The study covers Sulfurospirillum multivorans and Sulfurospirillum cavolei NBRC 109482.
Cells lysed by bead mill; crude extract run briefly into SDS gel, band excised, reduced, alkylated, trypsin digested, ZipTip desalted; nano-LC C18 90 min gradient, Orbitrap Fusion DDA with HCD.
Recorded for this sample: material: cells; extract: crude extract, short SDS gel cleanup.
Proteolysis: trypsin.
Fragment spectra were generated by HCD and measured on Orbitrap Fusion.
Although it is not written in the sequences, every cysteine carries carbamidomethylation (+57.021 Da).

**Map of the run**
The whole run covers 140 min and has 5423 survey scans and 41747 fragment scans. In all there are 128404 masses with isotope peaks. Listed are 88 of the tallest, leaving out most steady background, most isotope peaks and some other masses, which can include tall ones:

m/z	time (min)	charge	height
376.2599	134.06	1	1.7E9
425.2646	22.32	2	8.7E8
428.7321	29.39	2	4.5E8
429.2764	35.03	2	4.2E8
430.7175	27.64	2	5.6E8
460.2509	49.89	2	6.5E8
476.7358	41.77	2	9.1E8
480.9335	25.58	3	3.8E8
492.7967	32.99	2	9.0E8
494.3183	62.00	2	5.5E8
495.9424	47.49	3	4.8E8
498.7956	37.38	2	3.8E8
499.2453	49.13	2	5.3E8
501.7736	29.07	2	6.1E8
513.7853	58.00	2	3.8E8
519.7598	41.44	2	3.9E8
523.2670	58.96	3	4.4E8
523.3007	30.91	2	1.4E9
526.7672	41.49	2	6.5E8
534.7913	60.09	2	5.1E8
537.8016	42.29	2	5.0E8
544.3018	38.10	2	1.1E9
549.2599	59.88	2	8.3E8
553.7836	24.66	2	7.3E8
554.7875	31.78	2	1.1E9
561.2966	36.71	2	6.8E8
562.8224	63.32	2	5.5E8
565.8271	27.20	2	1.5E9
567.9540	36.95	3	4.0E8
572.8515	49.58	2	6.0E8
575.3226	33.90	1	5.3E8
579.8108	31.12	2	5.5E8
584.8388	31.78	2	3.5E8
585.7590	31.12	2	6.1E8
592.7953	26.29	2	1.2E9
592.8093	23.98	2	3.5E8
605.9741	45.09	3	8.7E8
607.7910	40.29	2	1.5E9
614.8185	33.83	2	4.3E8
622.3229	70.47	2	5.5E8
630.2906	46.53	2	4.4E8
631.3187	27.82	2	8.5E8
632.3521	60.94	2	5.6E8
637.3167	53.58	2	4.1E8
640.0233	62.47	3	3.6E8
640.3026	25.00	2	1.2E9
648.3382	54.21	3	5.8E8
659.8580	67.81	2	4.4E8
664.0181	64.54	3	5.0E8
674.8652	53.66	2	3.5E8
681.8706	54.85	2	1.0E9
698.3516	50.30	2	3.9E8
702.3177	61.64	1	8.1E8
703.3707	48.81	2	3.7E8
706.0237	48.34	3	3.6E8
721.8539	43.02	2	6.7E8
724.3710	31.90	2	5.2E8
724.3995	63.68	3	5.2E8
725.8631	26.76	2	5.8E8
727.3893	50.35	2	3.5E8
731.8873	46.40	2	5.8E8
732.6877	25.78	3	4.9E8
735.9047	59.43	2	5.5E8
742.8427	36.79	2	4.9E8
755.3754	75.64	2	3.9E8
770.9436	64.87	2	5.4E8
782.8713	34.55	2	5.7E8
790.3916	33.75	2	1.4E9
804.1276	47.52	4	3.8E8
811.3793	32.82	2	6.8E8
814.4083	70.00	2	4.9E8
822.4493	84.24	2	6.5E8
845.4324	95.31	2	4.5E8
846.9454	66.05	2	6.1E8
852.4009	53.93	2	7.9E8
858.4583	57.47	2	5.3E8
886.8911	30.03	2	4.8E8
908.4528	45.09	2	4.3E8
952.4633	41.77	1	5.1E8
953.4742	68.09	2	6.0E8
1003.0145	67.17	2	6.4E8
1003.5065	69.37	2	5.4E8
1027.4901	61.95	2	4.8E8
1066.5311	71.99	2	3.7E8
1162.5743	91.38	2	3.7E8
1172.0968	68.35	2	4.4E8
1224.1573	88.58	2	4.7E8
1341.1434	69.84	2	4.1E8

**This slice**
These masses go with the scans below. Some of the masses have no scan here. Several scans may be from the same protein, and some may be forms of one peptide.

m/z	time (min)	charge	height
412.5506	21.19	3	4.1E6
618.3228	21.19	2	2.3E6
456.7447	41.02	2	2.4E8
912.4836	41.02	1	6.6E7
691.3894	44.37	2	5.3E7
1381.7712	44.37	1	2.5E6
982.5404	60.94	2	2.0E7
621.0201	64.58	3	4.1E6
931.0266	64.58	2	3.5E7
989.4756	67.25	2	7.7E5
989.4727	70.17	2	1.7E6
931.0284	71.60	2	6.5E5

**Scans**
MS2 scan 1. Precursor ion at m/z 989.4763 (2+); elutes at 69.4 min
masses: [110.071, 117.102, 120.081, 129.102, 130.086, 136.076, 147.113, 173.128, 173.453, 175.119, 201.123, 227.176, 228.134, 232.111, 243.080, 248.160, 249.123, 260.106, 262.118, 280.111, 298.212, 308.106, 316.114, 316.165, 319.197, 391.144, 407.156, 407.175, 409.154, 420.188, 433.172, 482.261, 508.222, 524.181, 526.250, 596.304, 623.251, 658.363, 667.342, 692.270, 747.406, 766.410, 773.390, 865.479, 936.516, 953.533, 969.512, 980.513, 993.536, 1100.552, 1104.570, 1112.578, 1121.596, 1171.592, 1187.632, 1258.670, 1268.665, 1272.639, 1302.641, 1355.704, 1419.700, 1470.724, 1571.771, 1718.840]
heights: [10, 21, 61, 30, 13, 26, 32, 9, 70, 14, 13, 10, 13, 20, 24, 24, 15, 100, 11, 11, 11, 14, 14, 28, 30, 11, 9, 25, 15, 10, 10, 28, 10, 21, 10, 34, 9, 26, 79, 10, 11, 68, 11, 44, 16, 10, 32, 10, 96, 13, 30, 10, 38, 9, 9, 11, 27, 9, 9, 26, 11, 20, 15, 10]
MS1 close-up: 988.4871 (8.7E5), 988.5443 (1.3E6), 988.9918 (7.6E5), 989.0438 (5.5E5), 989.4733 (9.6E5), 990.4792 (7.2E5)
Matched peaks: 147.113 [y(1)+ +K] | 248.160 [y(2)+ +T] | 319.197 [y(3)+ +A] | 482.261 [y(4)+ +Y] | 596.304 [y(5)+ +N] | 667.342 [y(6)+ +A] | 766.410 [y(7)+ +V] | 865.479 [y(8)+ +V] | 936.516 [y(9)+ +A] | 993.536 [y(10)+ +G] | 1121.596 [y(11)+ +Q] | 1268.665 [y(12)+ +F] | 1355.704 [y(13)+ +S] | 1470.724 [y(14)+ +D] | 1571.771 [y(15)+ +T] | 1718.840 [y(16)+ +F] | 260.106 [b(2)+ +VC] | 407.175 [b(3)+ +F] | 508.222 [b(4)+ +T] | 623.251 [b(5)+ +D] | 129.102 [y(1)-H2O+] | 130.086 [y(1)-NH3+] | 1104.570 [y(11)-NH3+] | 692.270 [b(6)-H2O+] | 232.111 [a(2)+] | 228.134 [int(GAV)] | 249.123 [int(FT)] | 280.111 [int(CF-CO)] | 308.106 [int(CF)] | 391.144 [int(CFT-H2O)] | 409.154 [int(CFT)] | 420.188 [int(SFQG)] | 524.181 [int(CFTD)] | 120.081 [imm F] | 136.076 [imm Y]
Interpretation: VCFTDSFQGAVVANYATK
Confidence in the match: 99%

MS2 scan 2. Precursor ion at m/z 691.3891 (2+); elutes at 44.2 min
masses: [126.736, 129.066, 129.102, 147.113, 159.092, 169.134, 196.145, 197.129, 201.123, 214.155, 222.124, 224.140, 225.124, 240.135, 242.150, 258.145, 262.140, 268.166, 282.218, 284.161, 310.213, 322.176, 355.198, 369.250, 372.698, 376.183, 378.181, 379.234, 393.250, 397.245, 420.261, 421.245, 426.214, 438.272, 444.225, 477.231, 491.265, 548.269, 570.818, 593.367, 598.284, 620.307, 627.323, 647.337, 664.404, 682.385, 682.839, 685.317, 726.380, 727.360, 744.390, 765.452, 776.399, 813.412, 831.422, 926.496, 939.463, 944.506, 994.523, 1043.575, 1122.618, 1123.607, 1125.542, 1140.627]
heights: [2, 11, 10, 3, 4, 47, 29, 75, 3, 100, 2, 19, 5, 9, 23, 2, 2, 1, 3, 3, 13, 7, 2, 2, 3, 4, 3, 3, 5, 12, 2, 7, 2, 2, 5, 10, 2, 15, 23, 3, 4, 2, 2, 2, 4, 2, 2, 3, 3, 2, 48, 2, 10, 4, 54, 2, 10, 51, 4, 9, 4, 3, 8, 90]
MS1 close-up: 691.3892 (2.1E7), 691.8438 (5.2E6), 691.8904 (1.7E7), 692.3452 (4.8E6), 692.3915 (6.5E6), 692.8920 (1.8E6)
Matched peaks: 147.113 [y(1)+ +K] | 262.140 [y(2)+ +D] | 376.183 [y(3)+ +N] | 477.231 [y(4)+ +T] | 548.269 [y(5)+ +A] | 647.337 [y(6)+ +V] | 744.390 [y(7)+ +P] | 372.698 [y(7)++] | 831.422 [y(8)+ +S] | 944.506 [y(9)+ +I] | 1043.575 [y(10)+ +V] | 1140.627 [y(11)+ +P] | 570.818 [y(11)++] | 242.150 [b(2)+ +QI] | 438.272 [b(4)+ +PV] | 129.102 [y(1)-H2O+] | 726.380 [y(7)-H2O+] | 727.360 [y(7)-NH3+] | 813.412 [y(8)-H2O+] | 926.496 [y(9)-H2O+] | 1122.618 [y(11)-H2O+] | 1123.607 [y(11)-NH3+] | 224.140 [b(2)-H2O+] | 225.124 [b(2)-NH3+] | 322.176 [b(3)-NH3+] | 420.261 [b(4)-H2O+] | 421.245 [b(4)-NH3+] | 214.155 [a(2)+] | 682.385 [p-H2O++] | 169.134 [int(PV-CO)] | 197.129 [int(PV)] | 201.123 [int(IS)] | 268.166 [int(PVA)] | 284.161 [int(SPV)] | 310.213 [int(IPV)] | 355.198 [int(SPVA)] | 397.245 [int(PVIS)] | 593.367 [int(PVISPV)] | 598.284 [int(PVATND)]
Interpretation: QIPVISPVATNDK
Confidence in the match: 99%
Apparently also in the isolation window: EKWYGVELCAK, charge 2, m/z 691.84; its peaks: 258.145 [b(2)+] | 378.181 [y(3)+] | 444.225 [b(3)+] | 491.265 [y(4)+] | 620.307 [y(5)+] | 776.399 [y(7)+] | 939.463 [y(8)+] | 1125.542 [y(9)+]

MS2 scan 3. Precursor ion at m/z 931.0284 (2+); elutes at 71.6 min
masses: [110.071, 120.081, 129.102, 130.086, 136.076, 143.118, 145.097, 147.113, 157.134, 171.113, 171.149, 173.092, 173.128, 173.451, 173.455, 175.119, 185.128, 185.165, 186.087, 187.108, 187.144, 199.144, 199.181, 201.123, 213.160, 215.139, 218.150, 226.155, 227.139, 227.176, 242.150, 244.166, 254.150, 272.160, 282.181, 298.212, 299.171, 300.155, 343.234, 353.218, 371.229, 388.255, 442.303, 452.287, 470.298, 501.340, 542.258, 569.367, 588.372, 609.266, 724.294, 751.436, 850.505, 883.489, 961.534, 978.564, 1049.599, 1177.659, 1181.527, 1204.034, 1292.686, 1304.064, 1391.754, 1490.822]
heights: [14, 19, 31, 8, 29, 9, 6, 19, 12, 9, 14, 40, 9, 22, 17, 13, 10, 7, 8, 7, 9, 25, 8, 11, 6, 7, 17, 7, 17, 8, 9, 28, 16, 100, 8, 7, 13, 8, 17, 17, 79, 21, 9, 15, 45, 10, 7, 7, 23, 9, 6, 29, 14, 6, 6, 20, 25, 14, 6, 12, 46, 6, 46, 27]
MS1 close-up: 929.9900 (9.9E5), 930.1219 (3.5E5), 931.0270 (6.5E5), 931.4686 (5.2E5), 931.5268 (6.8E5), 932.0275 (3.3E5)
Matched peaks: 147.113 [y(1)+ +K] | 218.150 [y(2)+ +A] | 388.255 [y(4)+ +GL] | 501.340 [y(5)+ +L] | 588.372 [y(6)+ +S] | 751.436 [y(7)+ +Y] | 850.505 [y(8)+ +V] | 978.564 [y(9)+ +Q] | 1049.599 [y(10)+ +A] | 1177.659 [y(11)+ +Q] | 1292.686 [y(12)+ +D] | 1391.754 [y(13)+ +V] | 1490.822 [y(14)+ +V] | 173.092 [b(2)+ +TA] | 272.160 [b(3)+ +V] | 371.229 [b(4)+ +V] | 470.298 [b(5)+ +V] | 569.367 [b(6)+ +V] | 883.489 [b(9)+ +DQA] | 129.102 [y(1)-H2O+] | 130.086 [y(1)-NH3+] | 201.123 [y(2)-NH3+] | 961.534 [y(9)-NH3+] | 254.150 [b(3)-H2O+] | 353.218 [b(4)-H2O+] | 452.287 [b(5)-H2O+] | 145.097 [a(2)+] | 244.166 [a(3)+] | 343.234 [a(4)+] | 442.303 [a(5)+] | 143.118 [int(AV-CO)] | 157.134 [int(LA-CO)] | 171.113 [int(AV)] | 171.149 [int(VV-CO)] | 185.128 [int(LA)] | 199.144 [int(VV)] | 242.150 [int(GLA)] | 298.212 [int(VVV)] | 299.171 [int(AQV)] | 136.076 [imm Y]
Interpretation: TAVVVVDQAQVYSLGLAK
Confidence in the match: 99%

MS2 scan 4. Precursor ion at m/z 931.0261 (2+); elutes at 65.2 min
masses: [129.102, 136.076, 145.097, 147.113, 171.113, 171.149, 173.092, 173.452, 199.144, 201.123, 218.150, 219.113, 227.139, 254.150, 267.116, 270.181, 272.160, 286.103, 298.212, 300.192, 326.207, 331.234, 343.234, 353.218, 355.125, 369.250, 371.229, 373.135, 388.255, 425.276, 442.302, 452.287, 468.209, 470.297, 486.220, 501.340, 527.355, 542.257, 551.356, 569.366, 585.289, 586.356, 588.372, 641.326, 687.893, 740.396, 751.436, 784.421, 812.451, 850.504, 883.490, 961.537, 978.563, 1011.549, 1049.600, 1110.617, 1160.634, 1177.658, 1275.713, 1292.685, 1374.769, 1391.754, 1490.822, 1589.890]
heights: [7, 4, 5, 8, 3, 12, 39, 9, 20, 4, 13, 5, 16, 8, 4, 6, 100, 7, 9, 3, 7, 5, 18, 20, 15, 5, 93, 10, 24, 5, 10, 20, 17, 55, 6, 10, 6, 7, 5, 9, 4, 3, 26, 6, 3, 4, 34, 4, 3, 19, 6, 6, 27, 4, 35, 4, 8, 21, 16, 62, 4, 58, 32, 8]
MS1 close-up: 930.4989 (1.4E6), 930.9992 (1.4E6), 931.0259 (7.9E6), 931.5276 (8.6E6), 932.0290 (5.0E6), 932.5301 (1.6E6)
Same precursor as scan 3, but 6 min earlier. Shared peaks include that scan's y(7)+, y(8)+, y(9)+, y(10)+, y(11)+, y(12)+, y(13)+ and y(14)+.
Matched peaks: 147.113 [y(1)+ +K] | 218.150 [y(2)+ +A] | 331.234 [y(3)+ +L] | 388.255 [y(4)+ +G] | 501.340 [y(5)+ +L] | 588.372 [y(6)+ +S] | 751.436 [y(7)+ +Y] | 850.504 [y(8)+ +V] | 978.563 [y(9)+ +Q] | 1049.600 [y(10)+ +A] | 1177.658 [y(11)+ +Q] | 1292.685 [y(12)+ +D] | 1391.754 [y(13)+ +V] | 1490.822 [y(14)+ +V] | 1589.890 [y(15)+ +V] | 173.092 [b(2)+ +TA] | 272.160 [b(3)+ +V] | 371.229 [b(4)+ +V] | 470.297 [b(5)+ +V] | 569.366 [b(6)+ +V] | 812.451 [b(8)+ +DQ] | 883.490 [b(9)+ +A] | 1011.549 [b(10)+ +Q] | 1110.617 [b(11)+ +V] | 129.102 [y(1)-H2O+] | 201.123 [y(2)-NH3+] | 961.537 [y(9)-NH3+] | 1160.634 [y(11)-NH3+] | 254.150 [b(3)-H2O+] | 353.218 [b(4)-H2O+] | 452.287 [b(5)-H2O+] | 551.356 [b(6)-H2O+] | 145.097 [a(2)+] | 343.234 [a(4)+] | 442.302 [a(5)+] | 171.113 [int(AV)] | 171.149 [int(VV-CO)] | 199.144 [int(VV)] | 270.181 [int(AVV)] | 298.212 [int(VVV)] | 369.250 [int(AVVV)] | 136.076 [imm Y]
Interpretation: TAVVVVDQAQVYSLGLAK
Confidence in the match: 99%

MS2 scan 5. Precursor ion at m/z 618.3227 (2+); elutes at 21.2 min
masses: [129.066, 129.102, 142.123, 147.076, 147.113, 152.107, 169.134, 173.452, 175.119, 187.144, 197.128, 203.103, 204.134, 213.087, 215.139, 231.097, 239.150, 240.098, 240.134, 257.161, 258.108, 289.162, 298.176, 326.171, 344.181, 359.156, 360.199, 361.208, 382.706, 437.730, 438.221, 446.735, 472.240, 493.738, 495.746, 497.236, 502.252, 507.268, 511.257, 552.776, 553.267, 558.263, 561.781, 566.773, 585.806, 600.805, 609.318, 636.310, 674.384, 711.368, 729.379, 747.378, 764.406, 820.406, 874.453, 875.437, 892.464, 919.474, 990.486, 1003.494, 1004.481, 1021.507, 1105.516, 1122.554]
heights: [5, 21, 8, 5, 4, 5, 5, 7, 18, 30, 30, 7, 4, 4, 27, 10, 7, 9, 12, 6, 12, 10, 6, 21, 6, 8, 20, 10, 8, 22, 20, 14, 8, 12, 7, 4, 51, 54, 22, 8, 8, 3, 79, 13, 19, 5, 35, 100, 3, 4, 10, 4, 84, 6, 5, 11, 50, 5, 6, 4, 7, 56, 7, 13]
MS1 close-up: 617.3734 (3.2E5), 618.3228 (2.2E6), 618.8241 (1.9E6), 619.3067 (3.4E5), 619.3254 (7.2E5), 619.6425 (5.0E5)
Matched peaks: 175.119 [y(1)+ +R] | 289.162 [y(2)+ +N] | 360.199 [y(3)+ +A] | 507.268 [y(4)+ +F] | 636.310 [y(5)+ +E] | 764.406 [y(6)+ +K] | 382.706 [y(6)++] | 892.464 [y(7)+ +Q] | 446.735 [y(7)++] | 1021.507 [y(8)+ +E] | 511.257 [y(8)++] | 1122.554 [y(9)+ +T] | 561.781 [y(9)++] | 215.139 [b(2)+ +LT] | 344.181 [b(3)+ +E] | 472.240 [b(4)+ +Q] | 729.379 [b(6)+ +KE] | 747.378 [y(6)-NH3+] | 874.453 [y(7)-H2O+] | 875.437 [y(7)-NH3+] | 437.730 [y(7)-H2O++] | 438.221 [y(7)-NH3++] | 1003.494 [y(8)-H2O+] | 1004.481 [y(8)-NH3+] | 502.252 [y(8)-H2O++] | 552.776 [y(9)-H2O++] | 553.267 [y(9)-NH3++] | 197.128 [b(2)-H2O+] | 326.171 [b(3)-H2O+] | 711.368 [b(6)-H2O+] | 187.144 [a(2)+] | 609.318 [p-H2O++] | 203.103 [int(TE-CO)] | 213.087 [int(TE-H2O)] | 231.097 [int(TE)] | 240.098 [int(EQ-H2O)] | 257.161 [int(QK)] | 258.108 [int(EQ)] | 359.156 [int(TEQ)]
Interpretation: LTEQKEFANR
Confidence in the match: 99%

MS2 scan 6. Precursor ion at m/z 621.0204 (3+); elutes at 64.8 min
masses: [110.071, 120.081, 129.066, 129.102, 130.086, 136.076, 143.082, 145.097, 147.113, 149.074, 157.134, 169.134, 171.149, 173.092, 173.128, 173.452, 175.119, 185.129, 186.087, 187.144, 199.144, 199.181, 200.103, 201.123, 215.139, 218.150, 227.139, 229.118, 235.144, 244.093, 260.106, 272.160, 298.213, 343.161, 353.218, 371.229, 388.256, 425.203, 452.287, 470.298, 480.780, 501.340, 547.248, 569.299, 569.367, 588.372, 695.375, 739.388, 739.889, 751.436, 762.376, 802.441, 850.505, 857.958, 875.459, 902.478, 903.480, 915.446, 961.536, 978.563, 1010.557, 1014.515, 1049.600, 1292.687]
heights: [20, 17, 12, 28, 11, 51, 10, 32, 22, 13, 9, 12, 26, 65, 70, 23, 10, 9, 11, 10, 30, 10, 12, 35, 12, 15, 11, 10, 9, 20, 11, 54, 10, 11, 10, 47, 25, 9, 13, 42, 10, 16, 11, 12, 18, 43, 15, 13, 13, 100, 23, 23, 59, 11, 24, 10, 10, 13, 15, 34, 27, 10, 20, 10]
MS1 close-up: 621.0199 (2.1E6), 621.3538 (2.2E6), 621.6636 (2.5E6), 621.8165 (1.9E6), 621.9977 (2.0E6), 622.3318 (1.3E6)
Same neutral mass as scan 4, at another charge and at about the same time. Shared peaks include scan 4's y(4)+, y(5)+, y(6)+, y(7)+, y(8)+, y(9)+, y(10)+ and y(12)+.
Matched peaks: 147.113 [y(1)+ +K] | 218.150 [y(2)+ +A] | 388.256 [y(4)+ +GL] | 501.340 [y(5)+ +L] | 588.372 [y(6)+ +S] | 751.436 [y(7)+ +Y] | 850.505 [y(8)+ +V] | 978.563 [y(9)+ +Q] | 1049.600 [y(10)+ +A] | 1292.687 [y(12)+ +DQ] | 173.092 [b(2)+ +TA] | 272.160 [b(3)+ +V] | 371.229 [b(4)+ +V] | 470.298 [b(5)+ +V] | 569.367 [b(6)+ +V] | 129.102 [y(1)-H2O+] | 130.086 [y(1)-NH3+] | 201.123 [y(2)-NH3+] | 961.536 [y(9)-NH3+] | 480.780 [y(9)-H2O++] | 353.218 [b(4)-H2O+] | 452.287 [b(5)-H2O+] | 145.097 [a(2)+] | 157.134 [int(LA-CO)] | 171.149 [int(VV-CO)] | 185.129 [int(LA)] | 199.144 [int(VV)] | 200.103 [int(QA)] | 244.093 [int(DQ)] | 298.213 [int(VVV)] | 343.161 [int(VDQ)] | 136.076 [imm Y]
Interpretation: TAVVVVDQAQVYSLGLAK
Confidence in the match: 99%

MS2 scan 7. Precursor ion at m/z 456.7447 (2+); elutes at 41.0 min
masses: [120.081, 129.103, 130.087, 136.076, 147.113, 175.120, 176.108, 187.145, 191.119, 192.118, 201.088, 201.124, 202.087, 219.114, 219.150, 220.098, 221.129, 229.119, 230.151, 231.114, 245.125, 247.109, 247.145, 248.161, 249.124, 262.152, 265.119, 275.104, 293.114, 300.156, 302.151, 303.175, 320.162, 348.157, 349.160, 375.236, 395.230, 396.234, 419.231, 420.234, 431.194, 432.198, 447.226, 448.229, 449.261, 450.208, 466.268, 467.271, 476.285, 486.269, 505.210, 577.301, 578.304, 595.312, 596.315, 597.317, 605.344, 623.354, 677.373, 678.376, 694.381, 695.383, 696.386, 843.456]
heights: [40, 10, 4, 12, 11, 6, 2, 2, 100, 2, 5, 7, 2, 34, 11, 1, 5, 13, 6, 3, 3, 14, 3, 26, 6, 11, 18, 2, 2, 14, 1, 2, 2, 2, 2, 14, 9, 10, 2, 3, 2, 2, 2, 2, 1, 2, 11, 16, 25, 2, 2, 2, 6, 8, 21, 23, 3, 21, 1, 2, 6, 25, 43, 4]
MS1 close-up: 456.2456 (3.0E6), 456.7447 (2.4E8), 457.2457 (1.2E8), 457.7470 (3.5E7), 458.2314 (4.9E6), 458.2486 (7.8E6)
Matched peaks: 147.113 [y(1)+ +K] | 248.161 [y(2)+ +T] | 395.230 [y(3)+ +F] | 466.268 [y(4)+ +A] | 595.312 [y(5)+ +E] | 694.381 [y(6)+ +V] | 219.114 [b(2)+ +AF] | 447.226 [b(4)+ +VE] | 129.103 [y(1)-H2O+] | 130.087 [y(1)-NH3+] | 230.151 [y(2)-H2O+] | 577.301 [y(5)-H2O+] | 191.119 [a(2)+] | 419.231 [a(4)+] | 448.229 [p-NH3++] | 300.156 [int(VEA)] | 302.151 [int(AFT-H2O)] | 320.162 [int(AFT)] | 348.157 [int(EAF)] | 120.081 [imm F]
Interpretation: AFVEAFTK
Confidence in the match: 99%

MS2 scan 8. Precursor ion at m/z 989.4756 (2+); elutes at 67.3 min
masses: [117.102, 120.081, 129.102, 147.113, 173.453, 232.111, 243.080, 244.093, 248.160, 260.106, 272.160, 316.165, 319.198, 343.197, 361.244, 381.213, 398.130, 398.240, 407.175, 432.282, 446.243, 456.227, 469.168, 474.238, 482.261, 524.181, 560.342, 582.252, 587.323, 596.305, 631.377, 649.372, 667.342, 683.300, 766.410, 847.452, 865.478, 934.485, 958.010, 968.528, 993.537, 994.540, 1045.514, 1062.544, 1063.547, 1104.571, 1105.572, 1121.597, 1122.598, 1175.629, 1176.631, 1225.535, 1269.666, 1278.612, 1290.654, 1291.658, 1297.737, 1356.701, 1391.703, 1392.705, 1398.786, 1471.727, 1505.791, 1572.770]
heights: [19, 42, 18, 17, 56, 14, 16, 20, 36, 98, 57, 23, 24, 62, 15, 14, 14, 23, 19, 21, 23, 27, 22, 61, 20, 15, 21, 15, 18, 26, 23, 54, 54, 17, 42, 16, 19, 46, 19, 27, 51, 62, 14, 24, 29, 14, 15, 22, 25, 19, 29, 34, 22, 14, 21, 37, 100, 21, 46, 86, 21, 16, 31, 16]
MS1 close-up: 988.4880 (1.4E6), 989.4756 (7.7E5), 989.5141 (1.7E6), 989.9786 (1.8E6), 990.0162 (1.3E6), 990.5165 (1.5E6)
The same precursor as scan 1, but 2 min earlier. The peaks in common include that scan's y(3)+, y(4)+, y(5)+, y(6)+, y(7)+, y(8)+, y(10)+ and y(11)+.
Matched peaks: 147.113 [y(1)+ +K] | 248.160 [y(2)+ +T] | 319.198 [y(3)+ +A] | 482.261 [y(4)+ +Y] | 596.305 [y(5)+ +N] | 667.342 [y(6)+ +A] | 766.410 [y(7)+ +V] | 865.478 [y(8)+ +V] | 993.537 [y(10)+ +GA] | 1121.597 [y(11)+ +Q] | 260.106 [b(2)+ +VC] | 407.175 [b(3)+ +F] | 129.102 [y(1)-H2O+] | 1104.571 [y(11)-NH3+] | 232.111 [a(2)+] | 524.181 [int(CFTD)] | 120.081 [imm F] | 994.540 [y(10)+ 13C] | 1105.572 [y(11)-NH3+ 13C] | 1122.598 [y(11)+ 13C]
Interpretation: VCFTDSFQGAVVANYATK
Confidence in the match: 99%

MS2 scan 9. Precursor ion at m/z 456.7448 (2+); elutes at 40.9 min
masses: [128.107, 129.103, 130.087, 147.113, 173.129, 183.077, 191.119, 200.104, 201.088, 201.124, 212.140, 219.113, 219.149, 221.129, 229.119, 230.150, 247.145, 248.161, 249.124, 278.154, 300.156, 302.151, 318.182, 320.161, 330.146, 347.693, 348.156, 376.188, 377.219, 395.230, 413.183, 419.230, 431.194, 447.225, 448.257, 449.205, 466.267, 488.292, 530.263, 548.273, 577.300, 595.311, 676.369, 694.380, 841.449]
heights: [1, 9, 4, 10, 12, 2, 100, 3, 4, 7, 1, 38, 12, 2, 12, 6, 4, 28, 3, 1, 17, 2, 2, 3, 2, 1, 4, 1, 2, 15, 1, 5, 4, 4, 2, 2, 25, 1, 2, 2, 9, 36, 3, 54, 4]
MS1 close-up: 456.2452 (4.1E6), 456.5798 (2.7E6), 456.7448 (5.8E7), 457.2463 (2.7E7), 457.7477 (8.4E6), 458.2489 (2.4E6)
The same precursor as scan 7 and at about the same time. The peaks in common include scan 7's b(2)+, b(4)+, y(1)+, y(2)+, y(3)+, y(4)+, y(5)+ and y(6)+.
Matched peaks: 147.113 [y(1)+ +K] | 248.161 [y(2)+ +T] | 395.230 [y(3)+ +F] | 466.267 [y(4)+ +A] | 595.311 [y(5)+ +E] | 694.380 [y(6)+ +V] | 347.693 [y(6)++] | 841.449 [y(7)+ +F] | 219.113 [b(2)+ +AF] | 318.182 [b(3)+ +V] | 447.225 [b(4)+ +E] | 129.103 [y(1)-H2O+] | 130.087 [y(1)-NH3+] | 230.150 [y(2)-H2O+] | 377.219 [y(3)-H2O+] | 448.257 [y(4)-H2O+] | 577.300 [y(5)-H2O+] | 676.369 [y(6)-H2O+] | 191.119 [a(2)+] | 419.230 [a(4)+] | 183.077 [int(EA-H2O)] | 201.088 [int(EA)] | 201.124 [int(VE-CO)] | 219.149 [int(FV-CO)] | 221.129 [int(FT-CO)] | 229.119 [int(VE)] | 247.145 [int(FV)] | 249.124 [int(FT)] | 300.156 [int(VEA)] | 302.151 [int(AFT-H2O)] | 320.161 [int(AFT)] | 330.146 [int(EAF-H2O)] | 348.156 [int(EAF)] | 376.188 [int(FVE)] | 449.205 [int(EAFT)]
Interpretation: AFVEAFTK
Confidence in the match: 99%

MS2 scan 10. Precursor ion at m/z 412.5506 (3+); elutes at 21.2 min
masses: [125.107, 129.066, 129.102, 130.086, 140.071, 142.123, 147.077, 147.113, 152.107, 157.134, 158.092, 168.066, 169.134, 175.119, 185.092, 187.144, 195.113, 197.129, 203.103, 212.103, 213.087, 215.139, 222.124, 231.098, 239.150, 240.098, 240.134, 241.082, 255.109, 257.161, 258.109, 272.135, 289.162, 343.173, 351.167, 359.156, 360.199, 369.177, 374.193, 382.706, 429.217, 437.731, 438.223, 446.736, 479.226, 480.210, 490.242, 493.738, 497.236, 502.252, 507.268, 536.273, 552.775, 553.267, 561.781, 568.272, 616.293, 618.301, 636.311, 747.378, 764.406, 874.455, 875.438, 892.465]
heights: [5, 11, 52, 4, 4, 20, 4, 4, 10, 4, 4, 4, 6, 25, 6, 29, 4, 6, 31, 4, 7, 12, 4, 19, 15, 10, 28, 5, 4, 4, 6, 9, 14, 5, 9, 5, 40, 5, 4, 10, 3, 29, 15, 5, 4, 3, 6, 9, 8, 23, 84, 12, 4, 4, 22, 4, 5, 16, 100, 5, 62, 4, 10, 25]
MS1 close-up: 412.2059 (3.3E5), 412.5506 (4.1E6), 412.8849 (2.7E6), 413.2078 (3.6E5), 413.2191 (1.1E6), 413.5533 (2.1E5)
The same neutral mass as scan 5, in a different charge state and at about the same time. The peaks in common include scan 5's y(3)+, y(4)+, y(5)+, y(6)+, y(6)++, y(7)+, y(7)++ and y(9)++.
Matched peaks: 175.119 [y(1)+ +R] | 289.162 [y(2)+ +N] | 360.199 [y(3)+ +A] | 507.268 [y(4)+ +F] | 636.311 [y(5)+ +E] | 764.406 [y(6)+ +K] | 382.706 [y(6)++] | 892.465 [y(7)+ +Q] | 446.736 [y(7)++] | 561.781 [y(9)++ +TE] | 215.139 [b(2)+ +LT] | 158.092 [y(1)-NH3+] | 272.135 [y(2)-NH3+] | 343.173 [y(3)-NH3+] | 490.242 [y(4)-NH3+] | 618.301 [y(5)-H2O+] | 747.378 [y(6)-NH3+] | 374.193 [y(6)-NH3++] | 874.455 [y(7)-H2O+] | 875.438 [y(7)-NH3+] | 437.731 [y(7)-H2O++] | 438.223 [y(7)-NH3++] | 502.252 [y(8)-H2O++] | 552.775 [y(9)-H2O++] | 553.267 [y(9)-NH3++] | 197.129 [b(2)-H2O+] | 187.144 [a(2)+] | 203.103 [int(TE-CO)] | 213.087 [int(TE-H2O)] | 231.098 [int(TE)] | 240.098 [int(EQ-H2O)] | 257.161 [int(QK)] | 258.109 [int(EQ)] | 359.156 [int(TEQ)]
Interpretation: LTEQKEFANR
Confidence in the match: 99%

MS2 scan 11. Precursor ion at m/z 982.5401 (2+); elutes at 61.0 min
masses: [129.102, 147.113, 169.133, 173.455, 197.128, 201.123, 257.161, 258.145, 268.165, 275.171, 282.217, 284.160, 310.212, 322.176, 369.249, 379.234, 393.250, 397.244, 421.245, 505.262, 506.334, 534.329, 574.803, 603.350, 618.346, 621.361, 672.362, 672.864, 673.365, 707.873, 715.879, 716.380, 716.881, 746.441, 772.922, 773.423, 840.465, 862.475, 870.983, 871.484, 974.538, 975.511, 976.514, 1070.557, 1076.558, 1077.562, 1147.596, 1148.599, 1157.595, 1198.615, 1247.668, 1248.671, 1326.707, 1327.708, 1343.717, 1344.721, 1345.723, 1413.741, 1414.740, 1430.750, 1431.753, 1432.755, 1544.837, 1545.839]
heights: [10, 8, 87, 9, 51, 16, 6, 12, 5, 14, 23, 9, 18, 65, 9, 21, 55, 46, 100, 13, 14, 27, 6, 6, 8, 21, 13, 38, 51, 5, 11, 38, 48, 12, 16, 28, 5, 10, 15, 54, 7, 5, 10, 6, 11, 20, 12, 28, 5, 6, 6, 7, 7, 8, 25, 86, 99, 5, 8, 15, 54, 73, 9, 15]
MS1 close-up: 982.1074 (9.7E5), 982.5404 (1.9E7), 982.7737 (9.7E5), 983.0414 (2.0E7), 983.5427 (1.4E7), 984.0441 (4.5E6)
Matched peaks: 147.113 [y(1)+ +K] | 275.171 [y(2)+ +Q] | 505.262 [y(4)+ +TE] | 618.346 [y(5)+ +L] | 746.441 [y(6)+ +K] | 975.511 [y(8)+ +ND] | 1076.558 [y(9)+ +T] | 1147.596 [y(10)+ +A] | 1343.717 [y(12)+ +PV] | 672.362 [y(12)++] | 1430.750 [y(13)+ +S] | 715.879 [y(13)++] | 322.176 [b(3)+ +(pyro)-QIP] | 421.245 [b(4)+ +V] | 534.329 [b(5)+ +I] | 621.361 [b(6)+ +S] | 129.102 [y(1)-H2O+] | 257.161 [y(2)-H2O+] | 258.145 [y(2)-NH3+] | 603.350 [b(6)-H2O+] | 197.128 [a(2)+] | 393.250 [a(4)+] | 506.334 [a(5)+] | 268.165 [int(PVA)] | 284.160 [int(SPV)] | 310.212 [int(IPV)] | 397.244 [int(PVIS)]
Interpretation: (pyro)-QIPVISPVATNDKLTEQK
Confidence in the match: 99%

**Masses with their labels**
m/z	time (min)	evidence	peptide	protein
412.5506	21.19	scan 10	LTEQKEFANR	Amino acid ABC transporter, amino acid-binding protein LivJ/LivK-like (A0AA86AKH8)
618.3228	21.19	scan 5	LTEQKEFANR	Amino acid ABC transporter, amino acid-binding protein LivJ/LivK-like (A0AA86AKH8)
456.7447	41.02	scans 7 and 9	AFVEAFTK	Amino acid ABC transporter, amino acid-binding protein LivJ/LivK-like (A0AA86AKH8)
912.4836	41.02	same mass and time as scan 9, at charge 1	AFVEAFTK	Amino acid ABC transporter, amino acid-binding protein LivJ/LivK-like (A0AA86AKH8)
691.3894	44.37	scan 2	QIPVISPVATNDK	Amino acid ABC transporter, amino acid-binding protein LivJ/LivK-like (A0AA86AKH8)
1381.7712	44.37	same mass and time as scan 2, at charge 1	QIPVISPVATNDK	Amino acid ABC transporter, amino acid-binding protein LivJ/LivK-like (A0AA86AKH8)
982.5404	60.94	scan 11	(pyro)-QIPVISPVATNDKLTEQK	Amino acid ABC transporter, amino acid-binding protein LivJ/LivK-like (A0AA86AKH8)
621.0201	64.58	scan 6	TAVVVVDQAQVYSLGLAK	Amino acid ABC transporter, amino acid-binding protein LivJ/LivK-like (A0AA86AKH8)
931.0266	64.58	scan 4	TAVVVVDQAQVYSLGLAK	Amino acid ABC transporter, amino acid-binding protein LivJ/LivK-like (A0AA86AKH8)
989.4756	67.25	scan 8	VCFTDSFQGAVVANYATK	Amino acid ABC transporter, amino acid-binding protein LivJ/LivK-like (A0AA86AKH8)
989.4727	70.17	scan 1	VCFTDSFQGAVVANYATK	Amino acid ABC transporter, amino acid-binding protein LivJ/LivK-like (A0AA86AKH8)
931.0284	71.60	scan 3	TAVVVVDQAQVYSLGLAK	Amino acid ABC transporter, amino acid-binding protein LivJ/LivK-like (A0AA86AKH8)

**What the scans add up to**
- Scans 1, 2, 3, 4, 5, 6, 7, 8, 9, 10 and 11: 6 peptides of Amino acid ABC transporter, amino acid-binding protein LivJ/LivK-like (SMUL_0639, A0AA86AKH8). These scans cover residues 112-152 and 158-183 of its 372 residues.